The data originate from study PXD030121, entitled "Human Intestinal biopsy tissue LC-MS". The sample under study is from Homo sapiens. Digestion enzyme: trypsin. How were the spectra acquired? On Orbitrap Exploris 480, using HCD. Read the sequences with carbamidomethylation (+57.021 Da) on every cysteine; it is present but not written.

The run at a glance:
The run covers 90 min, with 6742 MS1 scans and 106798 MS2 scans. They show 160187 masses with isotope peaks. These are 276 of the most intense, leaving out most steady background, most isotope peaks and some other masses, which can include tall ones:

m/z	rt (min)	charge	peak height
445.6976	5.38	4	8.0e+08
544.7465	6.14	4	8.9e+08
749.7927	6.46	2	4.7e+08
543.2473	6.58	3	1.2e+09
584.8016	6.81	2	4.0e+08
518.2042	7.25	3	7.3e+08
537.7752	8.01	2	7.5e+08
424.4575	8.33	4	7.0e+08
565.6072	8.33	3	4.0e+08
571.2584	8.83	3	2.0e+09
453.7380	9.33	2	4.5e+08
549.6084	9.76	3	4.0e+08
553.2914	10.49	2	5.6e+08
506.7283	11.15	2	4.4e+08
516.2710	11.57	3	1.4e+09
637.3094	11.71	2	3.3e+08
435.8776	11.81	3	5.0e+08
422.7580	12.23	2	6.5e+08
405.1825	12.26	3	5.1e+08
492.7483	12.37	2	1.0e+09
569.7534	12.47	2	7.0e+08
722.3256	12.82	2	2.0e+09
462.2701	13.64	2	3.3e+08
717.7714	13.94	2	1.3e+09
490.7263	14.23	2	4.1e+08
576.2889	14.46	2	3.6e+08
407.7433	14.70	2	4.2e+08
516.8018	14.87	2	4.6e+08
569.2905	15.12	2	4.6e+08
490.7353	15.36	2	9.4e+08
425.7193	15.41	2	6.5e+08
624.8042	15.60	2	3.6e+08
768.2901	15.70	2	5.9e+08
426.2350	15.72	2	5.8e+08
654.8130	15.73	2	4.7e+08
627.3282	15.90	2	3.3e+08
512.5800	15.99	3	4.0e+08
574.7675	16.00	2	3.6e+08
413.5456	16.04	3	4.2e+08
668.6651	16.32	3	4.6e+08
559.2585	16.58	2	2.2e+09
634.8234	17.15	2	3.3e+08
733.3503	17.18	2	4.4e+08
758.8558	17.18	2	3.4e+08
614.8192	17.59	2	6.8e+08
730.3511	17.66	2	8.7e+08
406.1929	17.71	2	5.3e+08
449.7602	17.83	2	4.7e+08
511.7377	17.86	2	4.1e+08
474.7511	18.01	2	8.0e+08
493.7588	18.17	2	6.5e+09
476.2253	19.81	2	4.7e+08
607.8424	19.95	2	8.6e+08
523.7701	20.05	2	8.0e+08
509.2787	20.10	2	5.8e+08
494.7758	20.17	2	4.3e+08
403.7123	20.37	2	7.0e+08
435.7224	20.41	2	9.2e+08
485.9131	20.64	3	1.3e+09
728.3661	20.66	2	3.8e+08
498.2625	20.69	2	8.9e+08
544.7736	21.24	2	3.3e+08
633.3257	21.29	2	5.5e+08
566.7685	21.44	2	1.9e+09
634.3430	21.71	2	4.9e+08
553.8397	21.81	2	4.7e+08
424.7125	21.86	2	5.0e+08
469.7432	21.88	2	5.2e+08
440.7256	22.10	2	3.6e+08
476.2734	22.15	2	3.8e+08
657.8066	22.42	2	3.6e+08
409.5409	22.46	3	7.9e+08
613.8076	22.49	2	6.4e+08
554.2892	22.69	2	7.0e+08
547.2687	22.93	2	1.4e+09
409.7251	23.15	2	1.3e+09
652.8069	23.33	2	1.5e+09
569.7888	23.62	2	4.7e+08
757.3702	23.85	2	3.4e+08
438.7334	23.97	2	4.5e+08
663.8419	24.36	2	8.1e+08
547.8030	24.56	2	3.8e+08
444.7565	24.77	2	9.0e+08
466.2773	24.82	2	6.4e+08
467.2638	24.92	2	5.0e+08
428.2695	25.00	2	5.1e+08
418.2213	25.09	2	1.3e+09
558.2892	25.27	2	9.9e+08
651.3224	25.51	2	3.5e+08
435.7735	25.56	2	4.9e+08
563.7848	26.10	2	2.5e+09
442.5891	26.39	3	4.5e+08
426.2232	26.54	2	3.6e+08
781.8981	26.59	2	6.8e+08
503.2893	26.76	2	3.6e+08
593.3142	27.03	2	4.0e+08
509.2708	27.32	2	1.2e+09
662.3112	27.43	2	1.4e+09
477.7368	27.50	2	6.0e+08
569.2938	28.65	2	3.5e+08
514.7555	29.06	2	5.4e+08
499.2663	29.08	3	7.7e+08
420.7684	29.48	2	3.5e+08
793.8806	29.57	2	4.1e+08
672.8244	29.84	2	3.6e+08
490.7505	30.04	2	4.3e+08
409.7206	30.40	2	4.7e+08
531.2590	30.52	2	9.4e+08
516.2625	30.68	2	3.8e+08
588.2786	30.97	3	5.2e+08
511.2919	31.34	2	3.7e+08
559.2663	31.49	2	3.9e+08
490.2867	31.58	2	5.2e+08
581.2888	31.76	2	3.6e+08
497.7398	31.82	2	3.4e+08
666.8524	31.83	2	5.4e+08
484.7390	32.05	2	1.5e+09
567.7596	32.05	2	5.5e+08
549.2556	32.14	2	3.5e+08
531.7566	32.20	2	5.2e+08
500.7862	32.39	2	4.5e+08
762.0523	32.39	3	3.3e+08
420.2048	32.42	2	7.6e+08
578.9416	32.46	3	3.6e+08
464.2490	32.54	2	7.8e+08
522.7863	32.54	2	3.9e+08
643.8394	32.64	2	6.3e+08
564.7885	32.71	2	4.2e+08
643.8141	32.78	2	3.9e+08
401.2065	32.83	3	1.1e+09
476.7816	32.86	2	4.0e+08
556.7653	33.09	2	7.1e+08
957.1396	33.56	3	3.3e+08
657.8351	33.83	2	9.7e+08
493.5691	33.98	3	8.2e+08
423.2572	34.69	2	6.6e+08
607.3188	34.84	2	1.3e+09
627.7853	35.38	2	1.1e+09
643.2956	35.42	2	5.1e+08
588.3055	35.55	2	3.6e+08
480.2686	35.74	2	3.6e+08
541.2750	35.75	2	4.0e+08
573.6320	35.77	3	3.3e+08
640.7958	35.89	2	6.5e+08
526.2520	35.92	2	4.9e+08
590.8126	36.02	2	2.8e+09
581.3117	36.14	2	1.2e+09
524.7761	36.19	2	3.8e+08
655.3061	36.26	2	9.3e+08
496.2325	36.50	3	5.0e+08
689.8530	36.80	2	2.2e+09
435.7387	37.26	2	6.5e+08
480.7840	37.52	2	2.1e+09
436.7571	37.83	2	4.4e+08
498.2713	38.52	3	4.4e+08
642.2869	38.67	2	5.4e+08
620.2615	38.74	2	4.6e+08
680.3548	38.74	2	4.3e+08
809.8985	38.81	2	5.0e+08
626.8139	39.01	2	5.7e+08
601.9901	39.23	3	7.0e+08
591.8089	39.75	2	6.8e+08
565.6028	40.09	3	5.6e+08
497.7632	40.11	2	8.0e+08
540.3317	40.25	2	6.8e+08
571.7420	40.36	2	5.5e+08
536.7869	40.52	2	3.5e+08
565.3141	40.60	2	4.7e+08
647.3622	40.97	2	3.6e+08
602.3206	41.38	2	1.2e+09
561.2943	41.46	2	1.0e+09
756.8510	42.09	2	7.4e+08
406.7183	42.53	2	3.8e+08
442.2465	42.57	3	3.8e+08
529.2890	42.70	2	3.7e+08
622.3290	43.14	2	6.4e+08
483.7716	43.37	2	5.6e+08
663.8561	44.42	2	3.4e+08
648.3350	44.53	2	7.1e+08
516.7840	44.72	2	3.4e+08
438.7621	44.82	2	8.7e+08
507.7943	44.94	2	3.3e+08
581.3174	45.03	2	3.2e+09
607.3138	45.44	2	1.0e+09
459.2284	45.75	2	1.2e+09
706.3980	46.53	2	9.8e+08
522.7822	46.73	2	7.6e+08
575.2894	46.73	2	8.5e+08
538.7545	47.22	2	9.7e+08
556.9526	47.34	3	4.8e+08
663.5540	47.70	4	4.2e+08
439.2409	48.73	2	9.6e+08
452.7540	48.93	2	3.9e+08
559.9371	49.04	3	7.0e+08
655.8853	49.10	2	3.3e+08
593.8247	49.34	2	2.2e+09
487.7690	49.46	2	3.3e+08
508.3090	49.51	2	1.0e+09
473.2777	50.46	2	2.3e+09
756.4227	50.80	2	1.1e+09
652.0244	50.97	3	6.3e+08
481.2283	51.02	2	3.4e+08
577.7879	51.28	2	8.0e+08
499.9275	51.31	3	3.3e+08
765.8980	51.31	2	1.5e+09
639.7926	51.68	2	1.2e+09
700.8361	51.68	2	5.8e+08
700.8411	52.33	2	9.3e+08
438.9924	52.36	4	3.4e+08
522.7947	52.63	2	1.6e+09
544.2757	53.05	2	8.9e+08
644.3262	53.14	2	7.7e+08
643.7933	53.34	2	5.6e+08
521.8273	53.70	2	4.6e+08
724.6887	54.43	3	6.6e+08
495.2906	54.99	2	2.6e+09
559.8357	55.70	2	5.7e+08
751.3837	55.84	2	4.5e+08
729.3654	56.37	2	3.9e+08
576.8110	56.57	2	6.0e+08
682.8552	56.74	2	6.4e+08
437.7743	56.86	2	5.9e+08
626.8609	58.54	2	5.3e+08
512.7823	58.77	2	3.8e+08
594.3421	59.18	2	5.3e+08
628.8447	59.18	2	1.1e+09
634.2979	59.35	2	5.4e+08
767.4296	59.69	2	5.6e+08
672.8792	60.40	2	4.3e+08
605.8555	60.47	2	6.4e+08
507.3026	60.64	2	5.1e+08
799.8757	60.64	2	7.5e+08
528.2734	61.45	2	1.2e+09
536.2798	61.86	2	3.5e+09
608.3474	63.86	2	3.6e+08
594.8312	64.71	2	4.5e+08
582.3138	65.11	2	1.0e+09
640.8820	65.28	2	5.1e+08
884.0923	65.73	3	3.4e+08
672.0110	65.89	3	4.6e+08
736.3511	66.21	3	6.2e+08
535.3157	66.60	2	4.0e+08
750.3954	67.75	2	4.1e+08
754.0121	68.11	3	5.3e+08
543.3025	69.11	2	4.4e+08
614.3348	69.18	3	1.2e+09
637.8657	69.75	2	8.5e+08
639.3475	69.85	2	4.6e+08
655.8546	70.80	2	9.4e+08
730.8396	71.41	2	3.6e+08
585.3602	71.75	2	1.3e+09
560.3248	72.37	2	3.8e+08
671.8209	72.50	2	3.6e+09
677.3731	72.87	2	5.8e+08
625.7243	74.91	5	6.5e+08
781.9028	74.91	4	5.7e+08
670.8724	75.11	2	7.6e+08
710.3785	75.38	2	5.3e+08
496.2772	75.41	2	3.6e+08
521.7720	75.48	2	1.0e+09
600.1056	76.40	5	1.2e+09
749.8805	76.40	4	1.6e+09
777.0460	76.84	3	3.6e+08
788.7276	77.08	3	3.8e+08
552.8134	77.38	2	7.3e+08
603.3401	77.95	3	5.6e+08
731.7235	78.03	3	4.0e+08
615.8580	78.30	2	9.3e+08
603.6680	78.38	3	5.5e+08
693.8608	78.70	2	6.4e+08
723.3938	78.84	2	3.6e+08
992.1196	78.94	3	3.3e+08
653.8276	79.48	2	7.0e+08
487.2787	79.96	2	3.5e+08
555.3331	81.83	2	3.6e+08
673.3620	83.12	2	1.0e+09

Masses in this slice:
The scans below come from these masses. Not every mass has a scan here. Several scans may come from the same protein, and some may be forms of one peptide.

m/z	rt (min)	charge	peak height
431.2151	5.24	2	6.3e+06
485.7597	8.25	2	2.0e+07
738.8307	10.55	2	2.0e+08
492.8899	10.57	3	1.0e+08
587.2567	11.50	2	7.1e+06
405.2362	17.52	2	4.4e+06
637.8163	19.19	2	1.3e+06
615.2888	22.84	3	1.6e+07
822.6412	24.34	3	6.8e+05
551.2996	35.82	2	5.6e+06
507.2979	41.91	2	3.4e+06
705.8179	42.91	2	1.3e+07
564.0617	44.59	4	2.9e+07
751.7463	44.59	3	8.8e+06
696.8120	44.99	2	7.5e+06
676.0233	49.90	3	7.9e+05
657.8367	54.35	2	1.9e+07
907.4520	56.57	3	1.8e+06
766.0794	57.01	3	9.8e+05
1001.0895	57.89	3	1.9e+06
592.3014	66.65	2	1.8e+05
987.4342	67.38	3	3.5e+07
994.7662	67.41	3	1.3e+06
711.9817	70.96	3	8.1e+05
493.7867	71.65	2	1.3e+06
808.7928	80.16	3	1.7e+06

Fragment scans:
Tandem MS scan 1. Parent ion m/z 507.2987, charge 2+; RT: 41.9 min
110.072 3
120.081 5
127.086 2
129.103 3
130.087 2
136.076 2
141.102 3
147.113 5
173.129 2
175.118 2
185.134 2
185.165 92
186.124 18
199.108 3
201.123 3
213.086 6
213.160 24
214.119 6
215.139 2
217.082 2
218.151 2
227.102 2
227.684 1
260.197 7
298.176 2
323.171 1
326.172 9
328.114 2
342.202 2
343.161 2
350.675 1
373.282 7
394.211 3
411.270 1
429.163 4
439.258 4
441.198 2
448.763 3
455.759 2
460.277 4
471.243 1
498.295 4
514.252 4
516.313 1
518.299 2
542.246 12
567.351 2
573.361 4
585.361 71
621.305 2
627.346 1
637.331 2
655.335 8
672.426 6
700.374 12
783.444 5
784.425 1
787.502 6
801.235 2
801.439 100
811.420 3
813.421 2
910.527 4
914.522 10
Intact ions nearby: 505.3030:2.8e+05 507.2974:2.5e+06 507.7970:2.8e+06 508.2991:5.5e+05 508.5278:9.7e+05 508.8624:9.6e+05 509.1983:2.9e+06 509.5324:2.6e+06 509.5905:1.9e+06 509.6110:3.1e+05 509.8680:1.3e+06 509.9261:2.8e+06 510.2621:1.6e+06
Potential peptides:
#1 VITDPDILK (99%)
Ion assignments: y1+ +K (147.113) | y2+ +L (260.197) | y3+ +I (373.282) | y5+ +PD (585.361) | y7+ +TD (801.439) | y8+ +I (914.522) | b2+ +VI (213.160) | y1-H2O+ (129.103) | y1-NH3+ (130.087) | y5-H2O+ (567.351) | y8-H2O++ (448.763) | a2+ (185.165) | precursor-H2O++ (498.295) | int DP (213.086) | int IT (215.139) | int TD (217.082) | int PDI (326.172) | int DPD (328.114) | int DIL (342.202) | int TDPD (429.163) | int PDIL (439.258) | int DPDI (441.198)
Likely also present: NVEVIELAK, 2+, precursor 507.79. Ions: b2+ (214.119) | y2+ (218.151) | b3+ (343.161) | y4+ (460.277) | y5+ (573.361) | y6+ (672.426)

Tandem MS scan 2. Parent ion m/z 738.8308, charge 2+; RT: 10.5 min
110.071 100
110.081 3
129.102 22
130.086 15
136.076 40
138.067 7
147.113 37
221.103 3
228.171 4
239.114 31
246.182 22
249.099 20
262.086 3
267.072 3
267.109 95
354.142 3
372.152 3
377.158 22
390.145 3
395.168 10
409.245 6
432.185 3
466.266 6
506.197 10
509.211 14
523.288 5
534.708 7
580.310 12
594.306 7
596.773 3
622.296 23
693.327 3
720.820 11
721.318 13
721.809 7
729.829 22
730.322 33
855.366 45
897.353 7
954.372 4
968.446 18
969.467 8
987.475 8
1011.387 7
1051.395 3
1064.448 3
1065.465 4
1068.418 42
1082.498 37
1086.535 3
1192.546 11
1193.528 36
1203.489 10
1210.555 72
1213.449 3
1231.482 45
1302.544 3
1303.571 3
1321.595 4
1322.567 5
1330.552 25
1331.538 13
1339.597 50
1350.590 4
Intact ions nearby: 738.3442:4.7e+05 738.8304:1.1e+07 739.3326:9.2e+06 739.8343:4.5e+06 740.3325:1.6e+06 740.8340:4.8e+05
Potential peptides:
#1 HEQNIDCGGGYVK (99%)
Ion assignments: y1+ +K (147.113) | y2+ +V (246.182) | y3+ +Y (409.245) | y4+ +G (466.266) | y5+ +G (523.288) | y6+ +G (580.310) | y8+ +DC (855.366) | y9+ +I (968.446) | y10+ +N (1082.498) | y11+ +Q (1210.555) | y12+ +E (1339.597) | b2+ +HE (267.109) | b3+ +Q (395.168) | b4+ +N (509.211) | b5+ +I (622.296) | b7+ +DC (897.353) | b8+ +G (954.372) | b9+ +G (1011.387) | b9++ (506.197) | b10+ +G (1068.418) | b10++ (534.708) | b11+ +Y (1231.482) | b12+ +V (1330.552) | y1-H2O+ (129.102) | y1-NH3+ (130.086) | y2-H2O+ (228.171) | y10-NH3+ (1065.465) | y11-H2O+ (1192.546) | y11-NH3+ (1193.528) | y11-H2O++ (596.773) | y12-H2O+ (1321.595) | y12-NH3+ (1322.567) | b2-H2O+ (249.099) | b3-H2O+ (377.158) | b10-NH3+ (1051.395) | a2+ (239.114) | a11+ (1203.489) | precursor-H2O++ (729.829) | precursor-NH3++ (730.322) | int EQN-H2O (354.142) | int EQN (372.152) | Imm-H (110.071) | Imm-Y (136.076)

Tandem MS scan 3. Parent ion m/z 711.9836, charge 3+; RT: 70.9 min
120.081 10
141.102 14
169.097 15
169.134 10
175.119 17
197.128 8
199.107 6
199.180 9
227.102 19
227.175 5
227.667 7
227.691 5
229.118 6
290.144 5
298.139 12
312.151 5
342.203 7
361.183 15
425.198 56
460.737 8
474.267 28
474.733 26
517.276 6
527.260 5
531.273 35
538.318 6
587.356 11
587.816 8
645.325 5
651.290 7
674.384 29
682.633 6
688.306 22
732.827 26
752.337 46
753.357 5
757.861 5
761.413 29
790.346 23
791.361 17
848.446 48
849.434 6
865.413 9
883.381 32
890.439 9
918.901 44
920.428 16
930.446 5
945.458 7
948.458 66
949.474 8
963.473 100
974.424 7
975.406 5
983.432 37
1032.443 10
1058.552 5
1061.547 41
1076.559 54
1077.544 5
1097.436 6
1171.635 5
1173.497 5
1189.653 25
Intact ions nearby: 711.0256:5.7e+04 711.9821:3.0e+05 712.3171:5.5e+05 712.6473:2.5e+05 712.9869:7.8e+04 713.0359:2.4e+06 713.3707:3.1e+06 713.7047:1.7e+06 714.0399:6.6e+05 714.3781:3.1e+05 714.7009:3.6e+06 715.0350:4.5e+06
Potential peptides: no confident match

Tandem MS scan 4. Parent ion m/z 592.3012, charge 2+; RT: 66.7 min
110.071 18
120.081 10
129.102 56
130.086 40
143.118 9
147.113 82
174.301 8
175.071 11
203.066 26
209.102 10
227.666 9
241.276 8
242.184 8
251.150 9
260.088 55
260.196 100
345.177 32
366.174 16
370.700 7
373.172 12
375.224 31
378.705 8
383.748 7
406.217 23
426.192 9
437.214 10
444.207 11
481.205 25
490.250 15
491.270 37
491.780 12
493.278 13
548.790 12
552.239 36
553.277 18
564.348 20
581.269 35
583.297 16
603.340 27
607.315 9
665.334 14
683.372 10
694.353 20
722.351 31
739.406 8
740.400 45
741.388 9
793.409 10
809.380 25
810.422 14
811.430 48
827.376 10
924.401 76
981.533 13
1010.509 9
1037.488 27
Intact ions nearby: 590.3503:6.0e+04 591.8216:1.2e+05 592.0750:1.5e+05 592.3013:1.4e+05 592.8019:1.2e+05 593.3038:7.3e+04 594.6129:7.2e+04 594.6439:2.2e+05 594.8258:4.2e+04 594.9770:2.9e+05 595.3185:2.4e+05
Potential peptides:
#1 RLSYSDSDLK (99%)
Ion assignments: y1+ +K (147.113) | y2+ +L (260.196) | y3+ +D (375.224) | y7+ (827.376) | b5+ (607.315) | b6+ +D (722.351) | b7+ +S (809.380) | b8+ +D (924.401) | b9+ +L (1037.488) | y1-H2O+ (129.102) | y1-NH3+ (130.086) | y2-H2O+ (242.184) | a6+ (694.353) | precursor-H2O++ (583.297)

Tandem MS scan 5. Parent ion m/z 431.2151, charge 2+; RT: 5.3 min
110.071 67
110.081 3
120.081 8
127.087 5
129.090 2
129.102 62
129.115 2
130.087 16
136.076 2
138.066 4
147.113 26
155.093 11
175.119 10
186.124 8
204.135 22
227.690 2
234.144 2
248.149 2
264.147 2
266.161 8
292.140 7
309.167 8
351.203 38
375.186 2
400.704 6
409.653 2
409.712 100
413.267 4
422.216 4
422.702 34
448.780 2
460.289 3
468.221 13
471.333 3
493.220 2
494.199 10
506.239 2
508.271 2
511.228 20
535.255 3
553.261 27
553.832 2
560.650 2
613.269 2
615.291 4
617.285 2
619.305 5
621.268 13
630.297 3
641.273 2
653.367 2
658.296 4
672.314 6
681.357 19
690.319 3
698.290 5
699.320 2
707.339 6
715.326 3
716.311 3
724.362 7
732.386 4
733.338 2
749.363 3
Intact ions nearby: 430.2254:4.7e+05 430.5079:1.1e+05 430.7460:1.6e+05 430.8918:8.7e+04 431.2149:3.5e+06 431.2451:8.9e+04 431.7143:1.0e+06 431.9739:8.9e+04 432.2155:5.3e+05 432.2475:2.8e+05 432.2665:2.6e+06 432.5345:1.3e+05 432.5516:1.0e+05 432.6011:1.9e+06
Potential peptides:
#1 HK(+43.01)SDFGK (90%)
Ion assignments: y1+ +K (147.113) | y2+ +G (204.135) | y3+ +F (351.203) | y5+ +SD (553.261) | y6+ +K(+43.01) (724.362) | b2+ +HK(+43.01) (309.167) | b4+ +SD (511.228) | b5+ +F (658.296) | y1-H2O+ (129.102) | y1-NH3+ (130.087) | y2-H2O+ (186.124) | y5-H2O+ (535.255) | y6-NH3+ (707.339) | b2-NH3+ (292.140) | b4-H2O+ (493.220) | b4-NH3+ (494.199) | b5-NH3+ (641.273) | b6-NH3+ (698.290) | a5+ (630.297) | precursor-NH3++ (422.702) | Imm-H (110.071) | Imm-F (120.081)

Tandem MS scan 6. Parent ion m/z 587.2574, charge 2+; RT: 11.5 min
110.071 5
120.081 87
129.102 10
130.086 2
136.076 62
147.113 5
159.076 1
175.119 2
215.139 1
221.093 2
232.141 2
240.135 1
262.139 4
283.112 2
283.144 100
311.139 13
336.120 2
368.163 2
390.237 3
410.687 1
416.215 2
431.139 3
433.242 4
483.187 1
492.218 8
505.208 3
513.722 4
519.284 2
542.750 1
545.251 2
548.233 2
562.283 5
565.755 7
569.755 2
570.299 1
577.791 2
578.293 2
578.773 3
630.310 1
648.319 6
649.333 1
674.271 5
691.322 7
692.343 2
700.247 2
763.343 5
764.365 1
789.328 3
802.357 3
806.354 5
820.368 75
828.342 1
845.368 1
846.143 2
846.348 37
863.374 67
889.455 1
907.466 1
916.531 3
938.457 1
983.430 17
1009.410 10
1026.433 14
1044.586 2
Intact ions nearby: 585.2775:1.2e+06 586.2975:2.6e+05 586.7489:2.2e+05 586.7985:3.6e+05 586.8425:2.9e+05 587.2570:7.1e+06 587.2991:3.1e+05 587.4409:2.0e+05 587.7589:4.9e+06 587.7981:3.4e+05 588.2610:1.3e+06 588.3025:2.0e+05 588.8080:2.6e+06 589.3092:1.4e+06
Potential peptides:
#1 FYGDEEK(+43.01)DK (90%)
Ion assignments: y1+ +K (147.113) | y2+ +D (262.139) | y3+ +K(+43.01) (433.242) | y4+ +E (562.283) | y5+ +E (691.322) | y6+ +D (806.354) | y7+ +G (863.374) | y8+ +Y (1026.433) | y8++ (513.722) | b2+ +FY (311.139) | b3+ +G (368.163) | b4+ +D (483.187) | y1-H2O+ (129.102) | y1-NH3+ (130.086) | y3-NH3+ (416.215) | y4-NH3+ (545.251) | y6-NH3+ (789.328) | y7-H2O+ (845.368) | y7-NH3+ (846.348) | a2+ (283.144) | int YG (221.093) | int YGD (336.120) | int GDEE (431.139) | Imm-F (120.081) | Imm-Y (136.076)

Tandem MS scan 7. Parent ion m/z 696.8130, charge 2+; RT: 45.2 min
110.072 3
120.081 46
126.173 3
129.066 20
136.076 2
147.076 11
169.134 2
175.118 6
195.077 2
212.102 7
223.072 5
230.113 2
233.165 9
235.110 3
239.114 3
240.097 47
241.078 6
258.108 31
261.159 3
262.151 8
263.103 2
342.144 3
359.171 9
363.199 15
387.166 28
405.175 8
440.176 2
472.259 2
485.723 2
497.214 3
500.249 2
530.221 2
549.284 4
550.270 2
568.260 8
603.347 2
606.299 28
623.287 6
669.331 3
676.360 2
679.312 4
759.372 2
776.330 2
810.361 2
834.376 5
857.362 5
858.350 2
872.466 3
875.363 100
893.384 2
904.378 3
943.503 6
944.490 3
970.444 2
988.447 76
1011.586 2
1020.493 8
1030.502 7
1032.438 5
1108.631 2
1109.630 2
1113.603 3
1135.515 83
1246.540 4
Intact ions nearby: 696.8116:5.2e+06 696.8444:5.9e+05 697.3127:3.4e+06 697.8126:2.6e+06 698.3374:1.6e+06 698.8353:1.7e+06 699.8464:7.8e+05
Potential peptides:
#1 EQFLDGD(-18.01)GWTSR (45%)
#2 EQFLD(-18.01)GDGWTSR (40%)
Ion assignments (best match): y1+ +R (175.118) | y2+ +S (262.151) | y3+ +T (363.199) | y5+ +GW (606.299) | y8+ +DGD(-18.01) (875.363) | y9+ +L (988.447) | y10+ +F (1135.515) | y10++ (568.260) | b2+ +EQ (258.108) | b3+ +F (405.175) | y9-H2O+ (970.444) | y9-H2O++ (485.723) | y11-NH3+ (1246.540) | y11-H2O++ (623.287) | b2-H2O+ (240.097) | b3-H2O+ (387.166) | b4-H2O+ (500.249) | a2+ (230.113) | int FL-CO (233.165) | int FL (261.159) | Imm-F (120.081)

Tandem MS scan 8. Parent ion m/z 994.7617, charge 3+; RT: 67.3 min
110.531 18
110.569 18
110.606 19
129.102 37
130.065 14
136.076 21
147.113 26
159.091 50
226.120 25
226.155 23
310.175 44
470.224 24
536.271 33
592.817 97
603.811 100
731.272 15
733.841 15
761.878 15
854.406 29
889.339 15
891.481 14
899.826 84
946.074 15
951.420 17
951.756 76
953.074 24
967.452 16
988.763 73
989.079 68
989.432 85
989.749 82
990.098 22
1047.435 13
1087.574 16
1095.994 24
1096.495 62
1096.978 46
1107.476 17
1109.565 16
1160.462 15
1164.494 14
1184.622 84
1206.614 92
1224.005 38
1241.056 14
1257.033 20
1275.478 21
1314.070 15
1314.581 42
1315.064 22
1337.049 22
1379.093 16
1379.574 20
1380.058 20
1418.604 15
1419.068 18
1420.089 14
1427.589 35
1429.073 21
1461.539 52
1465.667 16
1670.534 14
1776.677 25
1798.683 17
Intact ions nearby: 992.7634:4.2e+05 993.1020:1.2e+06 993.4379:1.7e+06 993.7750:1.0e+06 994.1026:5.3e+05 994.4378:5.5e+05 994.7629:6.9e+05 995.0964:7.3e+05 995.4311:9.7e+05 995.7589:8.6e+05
Potential peptides:
#1 KPEDWDEEMDGEWEPPVIQNPEYK with a sodium ion in place of a proton (+21.982 Da) (unlocalised) (40%)
#2 anything else (60%)
Ion assignments: y1+ +K (147.113) | y2+ +Y (310.175) | y4+ +PE (536.271) | y9+ (1087.574) | y10+ +P (1184.622) | y10++ (592.817) | y14++ (854.406) | y20++ (1257.033) | y23++ +PED (1427.589) | b2+ +KP (226.155) | b4+ +ED (470.224) | b9+ (1160.462) | b10+ +D (1275.478) | b12+ +GE (1461.539) | b12++ (731.272) | b14++ +WE(+21.98) (899.826) | b20++ (1224.005) | b22++ +PE (1337.049) | b23++ +Y (1418.604) | y1-H2O+ (129.102) | y23-NH3++ (1419.068) | precursor-H2O+++ (988.763) | precursor-NH3+++ (989.079) | Imm-Y (136.076) | Imm-W (159.091)

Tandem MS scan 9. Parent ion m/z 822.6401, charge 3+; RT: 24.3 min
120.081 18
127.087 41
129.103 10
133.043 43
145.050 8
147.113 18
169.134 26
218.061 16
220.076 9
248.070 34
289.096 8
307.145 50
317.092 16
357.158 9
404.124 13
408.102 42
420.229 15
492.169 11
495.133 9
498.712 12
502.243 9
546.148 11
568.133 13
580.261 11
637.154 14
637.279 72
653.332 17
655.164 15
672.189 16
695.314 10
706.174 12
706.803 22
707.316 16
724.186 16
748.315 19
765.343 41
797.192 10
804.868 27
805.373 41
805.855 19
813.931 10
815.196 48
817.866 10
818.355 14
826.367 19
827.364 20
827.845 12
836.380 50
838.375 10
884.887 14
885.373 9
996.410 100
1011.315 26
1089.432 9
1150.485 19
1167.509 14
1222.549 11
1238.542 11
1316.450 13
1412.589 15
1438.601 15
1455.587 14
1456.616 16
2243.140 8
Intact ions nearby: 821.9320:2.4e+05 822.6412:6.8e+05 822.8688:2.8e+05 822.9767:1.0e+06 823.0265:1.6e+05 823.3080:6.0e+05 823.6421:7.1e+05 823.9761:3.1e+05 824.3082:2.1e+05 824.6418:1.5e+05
Potential peptides:
#1 SCCSCCPVGCAK(+43.01)CAQGCICK (90%)
Ion assignments: y1+ +K (147.113) | y2+ +C (307.145) | y3+ +I (420.229) | y4+ +C (580.261) | y5+ +G (637.279) | y6+ +Q (765.343) | y7+ +A (836.380) | y8+ +C (996.410) | y8++ (498.712) | y9+ +K(+43.01) (1167.509) | y10+ +A (1238.542) | y12+ +GC (1455.587) | y14++ +PV (826.367) | b2+ +SC (248.070) | b3+ +C (408.102) | b4+ +S (495.133) | b5+ +C (655.164) | b6+ +C (815.196) | b8+ +PV (1011.315) | y1-H2O+ (129.103) | y6-NH3+ (748.315) | y9-NH3+ (1150.485) | b5-H2O+ (637.154) | b6-H2O+ (797.192) | a2+ (220.076) | int GC (218.061) | int GCA (289.096) | int CPV (357.158) | int CCSC (568.133) | Imm-C(cam) (133.043)

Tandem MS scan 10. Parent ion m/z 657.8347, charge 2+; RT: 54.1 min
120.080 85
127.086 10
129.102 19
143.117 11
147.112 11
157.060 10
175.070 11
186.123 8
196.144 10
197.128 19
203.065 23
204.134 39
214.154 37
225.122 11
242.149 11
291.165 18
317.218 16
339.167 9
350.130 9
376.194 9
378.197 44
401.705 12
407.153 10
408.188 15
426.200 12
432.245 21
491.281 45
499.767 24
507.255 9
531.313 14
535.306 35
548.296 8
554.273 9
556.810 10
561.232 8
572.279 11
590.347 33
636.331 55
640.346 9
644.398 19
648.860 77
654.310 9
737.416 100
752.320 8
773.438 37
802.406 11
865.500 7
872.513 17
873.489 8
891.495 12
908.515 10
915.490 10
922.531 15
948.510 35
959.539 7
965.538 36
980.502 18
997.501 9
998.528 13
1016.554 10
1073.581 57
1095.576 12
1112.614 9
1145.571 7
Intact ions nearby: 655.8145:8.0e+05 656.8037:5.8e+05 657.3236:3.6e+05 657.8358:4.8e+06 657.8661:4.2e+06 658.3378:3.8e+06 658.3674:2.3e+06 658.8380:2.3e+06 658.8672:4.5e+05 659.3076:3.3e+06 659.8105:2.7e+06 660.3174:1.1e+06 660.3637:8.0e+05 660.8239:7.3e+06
Potential peptides:
#1 SDFGK(+43.01)FVLSSGK (90%)
Ion assignments: y1+ +K (147.112) | y2+ +G (204.134) | y3+ +S (291.165) | y4+ +S (378.197) | y5+ +L (491.281) | y6+ +V (590.347) | y7+ +F (737.416) | y8+ +K(+43.01) (908.515) | y9+ +G (965.538) | y10+ +F (1112.614) | y10++ (556.810) | b2+ +SD (203.065) | b3+ +F (350.130) | b4+ +G (407.153) | y1-H2O+ (129.102) | y2-H2O+ (186.123) | y8-NH3+ (891.495) | y9-NH3+ (948.510) | y10-NH3+ (1095.576) | y10-NH3++ (548.296) | b5-NH3+ (561.232) | a2+ (175.070) | int FGK(+43.01) (376.194) | Imm-F (120.080)

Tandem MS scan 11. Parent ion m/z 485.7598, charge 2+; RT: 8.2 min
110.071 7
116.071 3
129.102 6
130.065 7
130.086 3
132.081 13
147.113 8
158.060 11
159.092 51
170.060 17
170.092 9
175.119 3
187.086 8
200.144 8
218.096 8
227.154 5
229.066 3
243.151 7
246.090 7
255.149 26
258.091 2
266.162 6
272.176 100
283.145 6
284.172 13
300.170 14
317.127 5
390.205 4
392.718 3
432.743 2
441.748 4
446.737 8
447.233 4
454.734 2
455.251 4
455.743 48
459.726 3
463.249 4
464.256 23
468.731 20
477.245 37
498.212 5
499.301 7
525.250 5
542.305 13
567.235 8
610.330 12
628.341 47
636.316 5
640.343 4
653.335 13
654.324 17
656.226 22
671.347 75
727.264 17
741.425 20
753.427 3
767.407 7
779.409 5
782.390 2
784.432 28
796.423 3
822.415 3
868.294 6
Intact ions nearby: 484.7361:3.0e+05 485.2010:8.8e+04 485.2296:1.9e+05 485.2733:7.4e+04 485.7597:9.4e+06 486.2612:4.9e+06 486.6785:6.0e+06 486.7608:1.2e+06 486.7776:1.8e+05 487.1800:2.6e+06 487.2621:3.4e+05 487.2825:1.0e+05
Potential peptides:
#1 WIESK(+43.01)HK (90%)
Ion assignments: y1+ +K (147.113) | y2+ +H (284.172) | y4+ +SK(+43.01) (542.305) | y5+ +E (671.347) | y6+ +I (784.432) | y6++ (392.718) | b2+ +WI (300.170) | y1-H2O+ (129.102) | y1-NH3+ (130.086) | y2-H2O+ (266.162) | y5-H2O+ (653.335) | y5-NH3+ (654.324) | y6-NH3+ (767.407) | a2+ (272.176) | precursor-NH3++ (477.245) | Imm-H (110.071) | Imm-W (159.092)

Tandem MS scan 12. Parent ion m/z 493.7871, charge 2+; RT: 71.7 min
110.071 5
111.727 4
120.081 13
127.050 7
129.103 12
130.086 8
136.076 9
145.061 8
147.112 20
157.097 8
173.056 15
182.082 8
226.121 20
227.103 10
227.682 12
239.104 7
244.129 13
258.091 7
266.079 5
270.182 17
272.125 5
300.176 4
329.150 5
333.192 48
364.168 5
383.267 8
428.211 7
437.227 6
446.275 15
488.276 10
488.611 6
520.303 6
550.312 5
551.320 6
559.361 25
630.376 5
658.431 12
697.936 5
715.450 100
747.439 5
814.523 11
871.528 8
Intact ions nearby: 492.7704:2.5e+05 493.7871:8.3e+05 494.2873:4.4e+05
Potential peptides:
#1 N(+0.98)GVGVLIWK (98%)
Ion assignments: y1+ +K (147.112) | y2+ +W (333.192) | y3+ +I (446.275) | y4+ +L (559.361) | y5+ +V (658.431) | y6+ +G (715.450) | y7+ +V (814.523) | y8+ +G (871.528) | b2+ +N(+0.98)G (173.056) | b3+ +V (272.125) | b4+ +G (329.150) | b5+ +V (428.211) | y1-H2O+ (129.103) | y1-NH3+ (130.086) | a2+ (145.061) | a3+ (244.129) | int GV (157.097) | int GVL (270.182) | int GVLI (383.267)

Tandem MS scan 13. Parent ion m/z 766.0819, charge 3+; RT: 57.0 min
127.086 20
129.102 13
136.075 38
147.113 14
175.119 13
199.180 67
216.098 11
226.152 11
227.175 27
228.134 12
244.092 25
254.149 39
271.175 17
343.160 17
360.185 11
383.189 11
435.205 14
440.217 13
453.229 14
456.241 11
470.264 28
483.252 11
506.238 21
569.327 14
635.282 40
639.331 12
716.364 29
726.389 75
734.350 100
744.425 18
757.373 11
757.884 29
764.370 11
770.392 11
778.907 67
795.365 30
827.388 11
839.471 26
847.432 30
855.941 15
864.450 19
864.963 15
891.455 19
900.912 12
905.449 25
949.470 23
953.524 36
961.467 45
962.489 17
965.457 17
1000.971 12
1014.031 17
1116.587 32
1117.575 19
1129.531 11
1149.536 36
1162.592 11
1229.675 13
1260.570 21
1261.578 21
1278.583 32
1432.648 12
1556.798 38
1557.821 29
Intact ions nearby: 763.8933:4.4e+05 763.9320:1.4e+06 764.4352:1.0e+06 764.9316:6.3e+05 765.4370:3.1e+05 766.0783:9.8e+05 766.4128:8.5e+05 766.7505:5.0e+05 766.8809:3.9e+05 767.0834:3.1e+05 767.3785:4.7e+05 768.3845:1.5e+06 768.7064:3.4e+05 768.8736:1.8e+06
Potential peptides:
#1 IINEVK(+43.01)PTEIYNLGAQSHVK (90%)
Ion assignments: y1+ +K (147.113) | y7+ (726.389) | y8+ +L (839.471) | y9+ +N (953.524) | y10+ +Y (1116.587) | y11+ +I (1229.675) | y14+ +PTE (1556.798) | y14++ (778.907) | y15++ +K(+43.01) (864.450) | b2+ +II (227.175) | b4+ +NE (470.264) | b5+ +V (569.327) | y1-H2O+ (129.102) | y14-NH3++ (770.392) | y15-NH3++ (855.941) | b4-NH3+ (453.229) | a2+ (199.180) | int NEV (343.160) | Imm-Y (136.075)

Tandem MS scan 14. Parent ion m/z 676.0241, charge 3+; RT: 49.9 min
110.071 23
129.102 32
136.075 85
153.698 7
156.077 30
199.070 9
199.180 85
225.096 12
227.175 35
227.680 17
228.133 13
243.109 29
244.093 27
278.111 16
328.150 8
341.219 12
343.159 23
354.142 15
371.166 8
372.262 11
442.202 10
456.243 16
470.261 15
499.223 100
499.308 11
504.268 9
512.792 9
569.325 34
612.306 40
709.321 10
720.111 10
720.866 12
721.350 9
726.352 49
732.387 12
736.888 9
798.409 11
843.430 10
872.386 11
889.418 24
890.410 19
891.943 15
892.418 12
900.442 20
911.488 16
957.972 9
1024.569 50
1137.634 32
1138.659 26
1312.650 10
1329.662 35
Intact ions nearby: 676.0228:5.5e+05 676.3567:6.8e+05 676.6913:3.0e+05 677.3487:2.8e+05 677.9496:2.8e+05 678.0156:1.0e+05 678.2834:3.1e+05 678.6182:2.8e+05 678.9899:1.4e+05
Compared with scan 13, this peptide measures about 270.17 Da lighter. The peaks in common include scan 13's b2+, b4+ and b5+.
Potential peptides:
#1 IINEVKPTEIYNLGAQSH (99%)
Ion assignments: y1+ +H (156.077) | y2+ +S (243.109) | y3+ +Q (371.166) | y4+ +A (442.202) | y5+ +G (499.223) | y6+ +L (612.306) | y7+ +N (726.352) | y8+ +Y (889.418) | y12+ (1329.662) | y15++ +EVK (843.430) | y16++ +N (900.442) | b2+ +II (227.175) | b3+ +N (341.219) | b4+ +E (470.261) | b5+ +V (569.325) | b9+ (1024.569) | b9++ (512.792) | b10+ +I (1137.634) | y2-H2O+ (225.096) | y3-NH3+ (354.142) | y7-NH3+ (709.321) | y8-NH3+ (872.386) | y13-NH3++ (720.866) | y16-NH3++ (891.943) | b9-NH3++ (504.268) | a2+ (199.180) | int IN (228.133) | int NE (244.093) | int YN (278.111) | int PTE (328.150) | int NEV (343.159) | int INEV (456.243) | Imm-H (110.071) | Imm-Y (136.075)

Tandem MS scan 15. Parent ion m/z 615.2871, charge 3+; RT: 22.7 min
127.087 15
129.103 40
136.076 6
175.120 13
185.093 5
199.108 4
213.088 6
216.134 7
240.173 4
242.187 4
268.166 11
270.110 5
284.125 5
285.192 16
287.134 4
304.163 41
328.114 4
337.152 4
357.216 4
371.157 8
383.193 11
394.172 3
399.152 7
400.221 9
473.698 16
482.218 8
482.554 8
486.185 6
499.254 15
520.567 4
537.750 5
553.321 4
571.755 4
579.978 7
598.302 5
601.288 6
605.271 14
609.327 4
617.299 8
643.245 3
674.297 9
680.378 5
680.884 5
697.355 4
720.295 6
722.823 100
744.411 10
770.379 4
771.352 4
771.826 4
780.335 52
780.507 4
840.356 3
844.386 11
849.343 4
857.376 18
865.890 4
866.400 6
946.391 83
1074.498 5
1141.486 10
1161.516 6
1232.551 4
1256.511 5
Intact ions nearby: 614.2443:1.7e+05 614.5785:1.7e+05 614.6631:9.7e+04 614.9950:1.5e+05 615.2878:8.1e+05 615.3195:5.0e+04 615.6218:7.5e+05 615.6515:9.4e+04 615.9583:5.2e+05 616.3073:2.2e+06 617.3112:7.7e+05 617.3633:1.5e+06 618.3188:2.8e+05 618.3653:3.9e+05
Potential peptides:
#1 IK(+43.01)DPDASKPEDWDER (80%)
#2 (+43.01)-IKDPDASKPEDWDER (10%)
Ion assignments (best match): y1+ +R (175.120) | y2+ +E (304.163) | y4+ +WD (605.271) | y5+ +D (720.295) | y6+ +E (849.343) | y7+ +P (946.391) | y7++ (473.698) | y8+ +K (1074.498) | y8++ (537.750) | y9+ +S (1161.516) | y10+ +A (1232.551) | y11++ +D (674.297) | y12++ +P (722.823) | y12+++ (482.218) | y13++ +D (780.335) | y14++ +K(+43.01) (865.890) | b2+ +IK(+43.01) (285.192) | b3+ +D (400.221) | b7+ (770.379) | y2-NH3+ (287.134) | y13-NH3++ (771.826) | y14-NH3++ (857.376) | b2-NH3+ (268.166) | b3-NH3+ (383.193) | int DP-CO (185.093) | int DP (213.088) | int SK (216.134) | int PDA (284.125) | int DPD (328.114) | int PDAS (371.157) | int DPDA (399.152) | int PDASK (499.254) | y12+++ 13C (482.554) | y14++ 13C (866.400)

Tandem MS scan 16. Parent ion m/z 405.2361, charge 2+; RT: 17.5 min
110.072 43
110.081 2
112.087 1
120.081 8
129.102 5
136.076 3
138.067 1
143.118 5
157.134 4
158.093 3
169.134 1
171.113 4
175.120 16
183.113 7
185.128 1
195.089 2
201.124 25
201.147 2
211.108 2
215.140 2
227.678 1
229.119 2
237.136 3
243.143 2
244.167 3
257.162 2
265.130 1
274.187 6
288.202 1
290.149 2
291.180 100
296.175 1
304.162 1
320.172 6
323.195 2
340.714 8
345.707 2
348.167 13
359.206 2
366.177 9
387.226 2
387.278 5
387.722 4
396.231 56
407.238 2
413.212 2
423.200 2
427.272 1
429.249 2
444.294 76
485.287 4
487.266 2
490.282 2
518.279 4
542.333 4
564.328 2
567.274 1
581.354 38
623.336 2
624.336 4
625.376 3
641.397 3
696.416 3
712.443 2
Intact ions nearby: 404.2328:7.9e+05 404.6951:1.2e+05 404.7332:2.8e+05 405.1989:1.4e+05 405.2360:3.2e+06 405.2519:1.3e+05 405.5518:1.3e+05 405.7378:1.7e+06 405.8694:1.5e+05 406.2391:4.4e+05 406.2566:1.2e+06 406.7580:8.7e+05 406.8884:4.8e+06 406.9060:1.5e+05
Potential peptides:
#1 EVHGIVR (99%)
Ion assignments: y1+ +R (175.120) | y2+ +V (274.187) | y4+ +GI (444.294) | y5+ +H (581.354) | y5++ (291.180) | y6++ +V (340.714) | b2+ +EV (229.119) | b3+ +H (366.177) | b4+ +G (423.200) | y1-NH3+ (158.093) | y2-NH3+ (257.162) | y4-NH3+ (427.272) | y5-NH3+ (564.328) | b2-H2O+ (211.108) | b3-H2O+ (348.167) | b5-H2O+ (518.279) | a2+ (201.124) | precursor-H2O++ (396.231) | int GI-CO (143.118) | int GI (171.113) | int HG (195.089) | int VH (237.136) | Imm-H (110.072) | Imm-R-NH3 (112.087)

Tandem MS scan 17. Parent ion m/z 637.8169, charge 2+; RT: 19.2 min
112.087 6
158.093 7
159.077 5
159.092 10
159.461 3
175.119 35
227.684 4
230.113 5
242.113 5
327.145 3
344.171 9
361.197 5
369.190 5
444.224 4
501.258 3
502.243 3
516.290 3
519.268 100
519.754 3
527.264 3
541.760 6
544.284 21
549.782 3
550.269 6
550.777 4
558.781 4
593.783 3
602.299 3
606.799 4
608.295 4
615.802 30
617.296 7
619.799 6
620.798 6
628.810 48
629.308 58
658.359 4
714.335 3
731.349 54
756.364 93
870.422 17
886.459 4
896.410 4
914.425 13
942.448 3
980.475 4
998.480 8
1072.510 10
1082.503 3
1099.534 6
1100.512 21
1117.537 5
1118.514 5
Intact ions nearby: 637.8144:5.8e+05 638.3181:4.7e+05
Potential peptides:
#1 ASTQRPDGTWR (99%)
Ion assignments: y1+ +R (175.119) | y2+ +W (361.197) | y4+ +GT (519.268) | y6+ +PD (731.349) | y7++ +R (444.224) | y9++ +TQ (558.781) | y10++ +S (602.299) | b2+ +AS (159.077) | b5+ +TQR (544.284) | b7+ +PD (756.364) | b9+ +GT (914.425) | b10+ +W (1100.512) | y1-NH3+ (158.093) | y2-NH3+ (344.171) | y4-H2O+ (501.258) | y4-NH3+ (502.243) | y7-NH3+ (870.422) | y8-NH3+ (998.480) | y9-NH3+ (1099.534) | y9-H2O++ (549.782) | y9-NH3++ (550.269) | y10-NH3++ (593.783) | b3-H2O+ (242.113) | b10-H2O+ (1082.503) | b10-H2O++ (541.760) | a5+ (516.290) | a10+ (1072.510) | precursor-H2O++ (628.810) | precursor-NH3++ (629.308) | int TQ (230.113) | int RPD (369.190) | Imm-R-NH3 (112.087) | Imm-W (159.092)

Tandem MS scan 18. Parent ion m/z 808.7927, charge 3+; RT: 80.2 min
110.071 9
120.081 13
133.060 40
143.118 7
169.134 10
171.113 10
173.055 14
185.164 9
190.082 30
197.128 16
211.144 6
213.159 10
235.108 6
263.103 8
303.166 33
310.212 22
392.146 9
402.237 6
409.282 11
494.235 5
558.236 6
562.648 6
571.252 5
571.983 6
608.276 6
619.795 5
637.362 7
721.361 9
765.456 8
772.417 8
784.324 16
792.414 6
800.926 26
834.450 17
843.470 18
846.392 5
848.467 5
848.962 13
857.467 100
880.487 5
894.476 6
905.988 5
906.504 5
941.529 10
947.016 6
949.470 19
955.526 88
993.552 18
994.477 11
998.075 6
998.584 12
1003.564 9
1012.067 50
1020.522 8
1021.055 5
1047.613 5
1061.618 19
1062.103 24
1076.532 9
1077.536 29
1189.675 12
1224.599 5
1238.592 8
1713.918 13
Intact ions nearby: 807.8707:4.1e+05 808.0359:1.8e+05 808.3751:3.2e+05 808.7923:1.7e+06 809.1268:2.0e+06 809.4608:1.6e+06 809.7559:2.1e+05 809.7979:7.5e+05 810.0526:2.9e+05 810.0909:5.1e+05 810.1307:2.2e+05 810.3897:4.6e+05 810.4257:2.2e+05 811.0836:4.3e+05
Potential peptides:
#1 NELHNLLDKPQLQGIPVLVLGN (99%)
Ion assignments: y1+ +N (133.060) | y2+ +G (190.082) | y3+ +L (303.166) | y4+ +V (402.237) | b4+ (494.235) | b5+ +N (608.276) | b6+ +L (721.361) | b7+ +L (834.450) | b8+ +D (949.470) | b13++ (772.417) | b14++ +G (800.926) | b15+ +I (1713.918) | b15++ (857.467) | b16++ +P (905.988) | b17++ +V (955.526) | b18++ +L (1012.067) | b19++ +V (1061.618) | y2-NH3+ (173.055) | b14-NH3++ (792.414) | b15-H2O++ (848.467) | b15-NH3++ (848.962) | b17-NH3++ (947.016) | b18-NH3++ (1003.564) | int GI-CO (143.118) | int PV-CO (169.134) | int GI (171.113) | int VL-CO (185.164) | int PV (197.128) | int IP (211.144) | int VL (213.159) | int IPV (310.212) | int PVLV (409.282) | int PQLQGI (637.362) | Imm-H (110.071)

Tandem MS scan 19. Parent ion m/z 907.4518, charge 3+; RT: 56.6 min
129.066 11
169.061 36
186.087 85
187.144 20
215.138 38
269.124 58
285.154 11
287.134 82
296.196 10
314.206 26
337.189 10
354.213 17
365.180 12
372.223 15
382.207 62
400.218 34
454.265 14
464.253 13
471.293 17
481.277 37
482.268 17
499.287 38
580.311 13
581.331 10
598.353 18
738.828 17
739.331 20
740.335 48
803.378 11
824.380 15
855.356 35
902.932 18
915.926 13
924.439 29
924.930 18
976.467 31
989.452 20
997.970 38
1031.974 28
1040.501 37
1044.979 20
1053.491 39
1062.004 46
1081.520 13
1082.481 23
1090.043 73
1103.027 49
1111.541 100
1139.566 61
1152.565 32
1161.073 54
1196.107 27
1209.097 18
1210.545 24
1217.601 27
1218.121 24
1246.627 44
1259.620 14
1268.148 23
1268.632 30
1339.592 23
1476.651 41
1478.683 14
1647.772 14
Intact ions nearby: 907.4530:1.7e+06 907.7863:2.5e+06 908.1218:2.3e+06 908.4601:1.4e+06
Relative to scan 2, the neutral mass is about 1243.69 Da heavier. The peaks in common include that scan's y6+, y8+, y10+, y11+ and y12+.
Potential peptides:
#1 GQTLVVQFTVK(+43.01)HEQNIDCGGGYVK (90%)
Ion assignments: y6+ (580.311) | y7+ +C (740.335) | y8+ +D (855.356) | y10+ +NI (1082.481) | y11+ +Q (1210.545) | y12+ +E (1339.592) | y13+ +H (1476.651) | y13++ (738.828) | y14+ +K(+43.01) (1647.772) | y14++ (824.380) | y16++ +TV (924.439) | y17++ +F (997.970) | y18++ +Q (1062.004) | y19++ +V (1111.541) | y20++ +V (1161.073) | y21++ +L (1217.601) | y22++ +T (1268.148) | b2+ +GQ (186.087) | b3+ +T (287.134) | b4+ +L (400.218) | b5+ +V (499.287) | b6+ +V (598.353) | y16-NH3++ (915.926) | y17-NH3++ (989.452) | y18-NH3++ (1053.491) | y19-NH3++ (1103.027) | y20-NH3++ (1152.565) | y21-NH3++ (1209.097) | y22-NH3++ (1259.620) | b2-NH3+ (169.061) | b3-H2O+ (269.124) | b4-H2O+ (382.207) | b5-H2O+ (481.277) | b5-NH3+ (482.268) | b6-NH3+ (581.331) | a4+ (372.223) | a5+ (471.293) | int TL-CO (187.144) | int TL (215.138) | int TLV-H2O (296.196) | int TLV (314.206) | y13++ 13C (739.331)

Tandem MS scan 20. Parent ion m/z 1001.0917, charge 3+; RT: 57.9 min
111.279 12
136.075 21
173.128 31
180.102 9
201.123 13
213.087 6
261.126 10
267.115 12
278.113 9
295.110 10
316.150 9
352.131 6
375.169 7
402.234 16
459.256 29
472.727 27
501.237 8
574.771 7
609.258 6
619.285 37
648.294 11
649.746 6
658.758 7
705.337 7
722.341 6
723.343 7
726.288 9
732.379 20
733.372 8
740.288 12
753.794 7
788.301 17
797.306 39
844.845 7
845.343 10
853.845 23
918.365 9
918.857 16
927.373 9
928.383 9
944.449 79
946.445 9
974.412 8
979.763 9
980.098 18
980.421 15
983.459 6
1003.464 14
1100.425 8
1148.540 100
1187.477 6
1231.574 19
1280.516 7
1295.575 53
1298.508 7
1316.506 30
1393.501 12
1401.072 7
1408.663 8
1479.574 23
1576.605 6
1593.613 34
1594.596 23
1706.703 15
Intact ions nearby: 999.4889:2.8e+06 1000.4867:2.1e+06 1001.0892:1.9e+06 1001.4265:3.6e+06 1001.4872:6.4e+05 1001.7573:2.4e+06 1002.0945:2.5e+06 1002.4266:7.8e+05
Potential peptides:
#1 SLDQTDMHGDSEYNIM(+15.99)FGPDICGPGTK (99%)
Ion assignments: y4+ (402.234) | y5+ +G (459.256) | y6+ +C (619.285) | y7+ +I (732.379) | y9+ +PD (944.449) | y9++ (472.727) | y10++ +G (501.237) | y11+ +F (1148.540) | y11++ (574.771) | y12+ +M(+15.99) (1295.575) | y12++ (648.294) | y13+ +I (1408.663) | y25++ (1401.072) | b2+ +SL (201.123) | b3+ +D (316.150) | b8+ (928.383) | b10+ +GD (1100.425) | b11+ +S (1187.477) | b12+ +E (1316.506) | b12++ (658.758) | b13+ +Y (1479.574) | b13++ (740.288) | b14+ +N (1593.613) | b14++ (797.306) | b15+ +I (1706.703) | b15++ (853.845) | b16++ +M(+15.99) (927.373) | y10-H2O+ (983.459) | y12-CH4SO+ (1231.574) | b12-H2O+ (1298.508) | b12-H2O++ (649.746) | b14-NH3+ (1576.605) | b14-H2O++ (788.301) | b15-H2O++ (844.845) | b15-NH3++ (845.343) | b16-H2O++ (918.365) | b16-NH3++ (918.857) | a2+ (173.128) | precursor-CH4SO+++ (979.763) | int PD (213.087) | int IM(+15.99) (261.126) | int M(+15.99)F-CO (267.115) | int YN (278.113) | int M(+15.99)F (295.110) | int M(+15.99)FG (352.131) | int NIM(+15.99) (375.169) | Imm-Y (136.075) | precursor-CH4SO+++ 13C (980.098)

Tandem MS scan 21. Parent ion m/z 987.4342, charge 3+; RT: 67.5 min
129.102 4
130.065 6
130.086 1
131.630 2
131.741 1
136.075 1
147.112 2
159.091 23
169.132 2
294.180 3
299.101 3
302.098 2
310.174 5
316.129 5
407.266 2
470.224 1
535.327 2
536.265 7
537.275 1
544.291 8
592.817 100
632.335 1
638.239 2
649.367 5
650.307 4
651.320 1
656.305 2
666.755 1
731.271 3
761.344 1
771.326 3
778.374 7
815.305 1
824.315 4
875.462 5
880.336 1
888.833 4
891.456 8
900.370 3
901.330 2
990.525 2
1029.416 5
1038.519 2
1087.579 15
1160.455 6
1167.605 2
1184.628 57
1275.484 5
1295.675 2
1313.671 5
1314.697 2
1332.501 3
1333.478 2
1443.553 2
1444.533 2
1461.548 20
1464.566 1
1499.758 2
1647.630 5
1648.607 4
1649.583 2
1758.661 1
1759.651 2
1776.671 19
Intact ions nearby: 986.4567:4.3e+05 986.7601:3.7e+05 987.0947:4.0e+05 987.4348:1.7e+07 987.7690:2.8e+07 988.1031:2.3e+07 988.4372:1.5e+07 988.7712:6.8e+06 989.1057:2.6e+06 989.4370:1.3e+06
Potential peptides:
#1 KPEDWDEEMDGEWEPPVIQNPEYK (99%)
Ion assignments: y1+ +K (147.112) | y2+ +Y (310.174) | y4+ +PE (536.265) | y5+ +N (650.307) | y6+ +Q (778.374) | y7+ +I (891.456) | y8+ +V (990.525) | y9+ +P (1087.579) | y9++ (544.291) | y10+ +P (1184.628) | y10++ (592.817) | y11+ +E (1313.671) | y12+ +W (1499.758) | b4+ (470.224) | b5+ +W (656.305) | b6+ +D (771.326) | b7+ +E (900.370) | b8+ +E (1029.416) | b9+ +M (1160.455) | b10+ +D (1275.484) | b10++ (638.239) | b11+ +G (1332.501) | b11++ (666.755) | b12+ +E (1461.548) | b12++ (731.271) | b13+ +W (1647.630) | b13++ (824.315) | b14+ +E (1776.671) | b14++ (888.833) | y1-H2O+ (129.102) | y1-NH3+ (130.086) | y6-NH3+ (761.344) | y10-NH3+ (1167.605) | y11-H2O+ (1295.675) | b12-H2O+ (1443.553) | b12-NH3+ (1444.533) | b13-H2O++ (815.305) | b14-H2O+ (1758.661) | b14-NH3+ (1759.651) | b14-NH3++ (880.336) | int PPV (294.180) | int DGE (302.098) | int EW (316.129) | int PPVI (407.266) | int PPVIQN (649.367) | Imm-Y (136.075) | Imm-W (159.091)

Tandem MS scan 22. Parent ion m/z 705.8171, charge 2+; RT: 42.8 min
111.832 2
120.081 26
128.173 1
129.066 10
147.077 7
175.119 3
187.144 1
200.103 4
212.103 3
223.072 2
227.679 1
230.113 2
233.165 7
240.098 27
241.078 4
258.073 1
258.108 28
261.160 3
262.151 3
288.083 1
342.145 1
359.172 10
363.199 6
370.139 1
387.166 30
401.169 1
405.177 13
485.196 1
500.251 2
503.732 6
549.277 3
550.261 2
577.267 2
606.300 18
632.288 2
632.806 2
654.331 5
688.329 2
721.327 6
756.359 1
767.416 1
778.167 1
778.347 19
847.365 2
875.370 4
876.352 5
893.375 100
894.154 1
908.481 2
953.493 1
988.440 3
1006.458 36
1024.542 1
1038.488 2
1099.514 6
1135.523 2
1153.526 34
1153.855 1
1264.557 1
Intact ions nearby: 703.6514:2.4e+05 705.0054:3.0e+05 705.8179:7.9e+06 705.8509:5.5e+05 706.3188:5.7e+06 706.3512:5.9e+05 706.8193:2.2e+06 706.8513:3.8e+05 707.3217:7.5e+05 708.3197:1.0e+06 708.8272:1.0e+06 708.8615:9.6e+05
Potential peptides:
#1 EQFLDGDGWTSR (99%)
Ion assignments: y1+ +R (175.119) | y2+ +S (262.151) | y3+ +T (363.199) | y4+ +W (549.277) | y5+ +G (606.300) | y6+ +D (721.327) | y7+ +G (778.347) | y8+ +D (893.375) | y9+ +L (1006.458) | y9++ (503.732) | y10+ +F (1153.526) | y10++ (577.267) | b2+ +EQ (258.108) | b3+ +F (405.177) | y8-H2O+ (875.370) | y8-NH3+ (876.352) | y9-H2O+ (988.440) | y10-H2O+ (1135.523) | y11-NH3+ (1264.557) | y11-H2O++ (632.288) | b2-H2O+ (240.098) | b3-H2O+ (387.166) | b4-H2O+ (500.251) | a2+ (230.113) | int FL-CO (233.165) | int FL (261.160) | int DGD (288.083) | int LDGD (401.169) | Imm-F (120.081)

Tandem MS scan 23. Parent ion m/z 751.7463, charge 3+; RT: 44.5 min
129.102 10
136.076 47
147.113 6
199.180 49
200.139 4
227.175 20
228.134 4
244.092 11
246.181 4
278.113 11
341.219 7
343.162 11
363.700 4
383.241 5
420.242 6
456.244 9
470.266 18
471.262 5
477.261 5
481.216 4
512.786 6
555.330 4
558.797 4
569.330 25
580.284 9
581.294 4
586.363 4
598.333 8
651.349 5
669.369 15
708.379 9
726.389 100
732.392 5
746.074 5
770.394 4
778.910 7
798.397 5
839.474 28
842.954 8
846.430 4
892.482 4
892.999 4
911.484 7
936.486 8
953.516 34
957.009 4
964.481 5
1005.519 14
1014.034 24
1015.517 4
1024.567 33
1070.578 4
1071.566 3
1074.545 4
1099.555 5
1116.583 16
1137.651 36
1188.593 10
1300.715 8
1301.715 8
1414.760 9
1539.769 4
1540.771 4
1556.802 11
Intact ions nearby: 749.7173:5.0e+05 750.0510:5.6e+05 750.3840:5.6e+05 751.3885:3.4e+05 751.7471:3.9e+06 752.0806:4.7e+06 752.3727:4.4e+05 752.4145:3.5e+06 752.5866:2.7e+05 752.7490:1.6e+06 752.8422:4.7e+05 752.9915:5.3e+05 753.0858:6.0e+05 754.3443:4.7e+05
Against scan 13, this peptide measures about 43.01 Da lighter. The peaks in common include scan 13's b5+, y1+, y7+, y8+, y9+, y10+, y14+ and y14++. Shifted by that mass, divided by the ion's charge: that scan's y15++ to 842.954.
Potential peptides:
#1 IINEVKPTEIYNLGAQSHVK (99%)
Ion assignments: y1+ +K (147.113) | y2+ +V (246.181) | y3+ +H (383.241) | y5+ +QS (598.333) | y6+ +A (669.369) | y7+ +G (726.389) | y7++ (363.700) | y8+ +L (839.474) | y8++ (420.242) | y9+ +N (953.516) | y9++ (477.261) | y10+ +Y (1116.583) | y10++ (558.797) | y14+ (1556.802) | y14++ (778.910) | y15++ +K (842.954) | y17++ +EV (957.009) | y18++ +N (1014.034) | y19++ +I (1070.578) | b2+ +II (227.175) | b3+ +N (341.219) | b4+ +E (470.266) | b5+ +V (569.330) | b9+ (1024.567) | b9++ (512.786) | b10+ +I (1137.651) | b11+ +Y (1300.715) | b12+ +N (1414.760) | b16++ (892.482) | y1-H2O+ (129.102) | y7-H2O+ (708.379) | y9-NH3+ (936.486) | y10-NH3+ (1099.555) | y14-NH3+ (1539.769) | y14-NH3++ (770.394) | y18-NH3++ (1005.519) | a2+ (199.180) | precursor-NH3+++ (746.074) | int IN-CO (200.139) | int IN (228.134) | int NE (244.092) | int YN (278.113) | int NEV (343.162) | int INEV (456.244) | Imm-Y (136.076) | b11+ 13C (1301.715) | y14-NH3+ 13C (1540.771)

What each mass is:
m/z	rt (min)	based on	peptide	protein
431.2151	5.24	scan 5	HK(+43.01)SDFGK	CALR
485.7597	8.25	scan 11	WIESK(+43.01)HK	CALR
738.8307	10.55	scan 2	HEQNIDCGGGYVK	CALR
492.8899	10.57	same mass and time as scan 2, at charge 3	HEQNIDCGGGYVK	CALR
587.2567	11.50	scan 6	FYGDEEK(+43.01)DK	CALR
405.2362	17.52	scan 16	EVHGIVR	GMDS
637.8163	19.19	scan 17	ASTQRPDGTWR	PYM1
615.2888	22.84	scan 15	IK(+43.01)DPDASKPEDWDER (site uncertain)	CALR
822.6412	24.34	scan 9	SCCSCCPVGCAK(+43.01)CAQGCICK	MT2A (or a close relative)
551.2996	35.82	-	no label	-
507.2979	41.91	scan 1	VITDPDILK	DGKA
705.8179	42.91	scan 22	EQFLDGDGWTSR	CALR
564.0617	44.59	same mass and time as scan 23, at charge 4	IINEVKPTEIYNLGAQSHVK	GMDS
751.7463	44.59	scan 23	IINEVKPTEIYNLGAQSHVK	GMDS
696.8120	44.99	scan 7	EQFLDGD(-18.01)GWTSR (site uncertain)	CALR
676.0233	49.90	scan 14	IINEVKPTEIYNLGAQSH	GMDS
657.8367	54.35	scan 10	SDFGK(+43.01)FVLSSGK	CALR
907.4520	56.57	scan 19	GQTLVVQFTVK(+43.01)HEQNIDCGGGYVK	CALR
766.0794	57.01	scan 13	IINEVK(+43.01)PTEIYNLGAQSHVK	GMDS
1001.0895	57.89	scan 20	SLDQTDMHGDSEYNIM(+15.99)FGPDICGPGTK	CALR
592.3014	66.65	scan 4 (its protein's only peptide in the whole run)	RLSYSDSDLK	PTPDC1 (rests on one peptide)
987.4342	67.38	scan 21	KPEDWDEEMDGEWEPPVIQNPEYK	CALR
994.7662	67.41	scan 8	KPEDWDEEMDGEWEPPVIQNPEYK with a sodium ion in place of a proton (+21.982 Da) (unlocalised) (only a guess)	CALR, if the peptide is right
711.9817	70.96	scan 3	no label	-
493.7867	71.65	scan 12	N(+0.98)GVGVLIWK	LYVE1
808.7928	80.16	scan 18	NELHNLLDKPQLQGIPVLVLGN	ARL8B (or a close relative)

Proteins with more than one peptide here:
- Scans 2, 5, 6, 7, 10, 11, 15, 19, 20, 21 and 22: 10 peptides of Calreticulin (CALR, P27797). These scans cover residues 25-64, 88-111, 116-142, 208-222 and 249-272 of its 417 residues. Scan 8 may belong here too.
- Scans 13, 14, 16 and 23: 3 peptides of GDP-mannose 4,6 dehydratase (GMDS, O60547). These scans cover residues 49-55 and 96-115 of its 372 residues.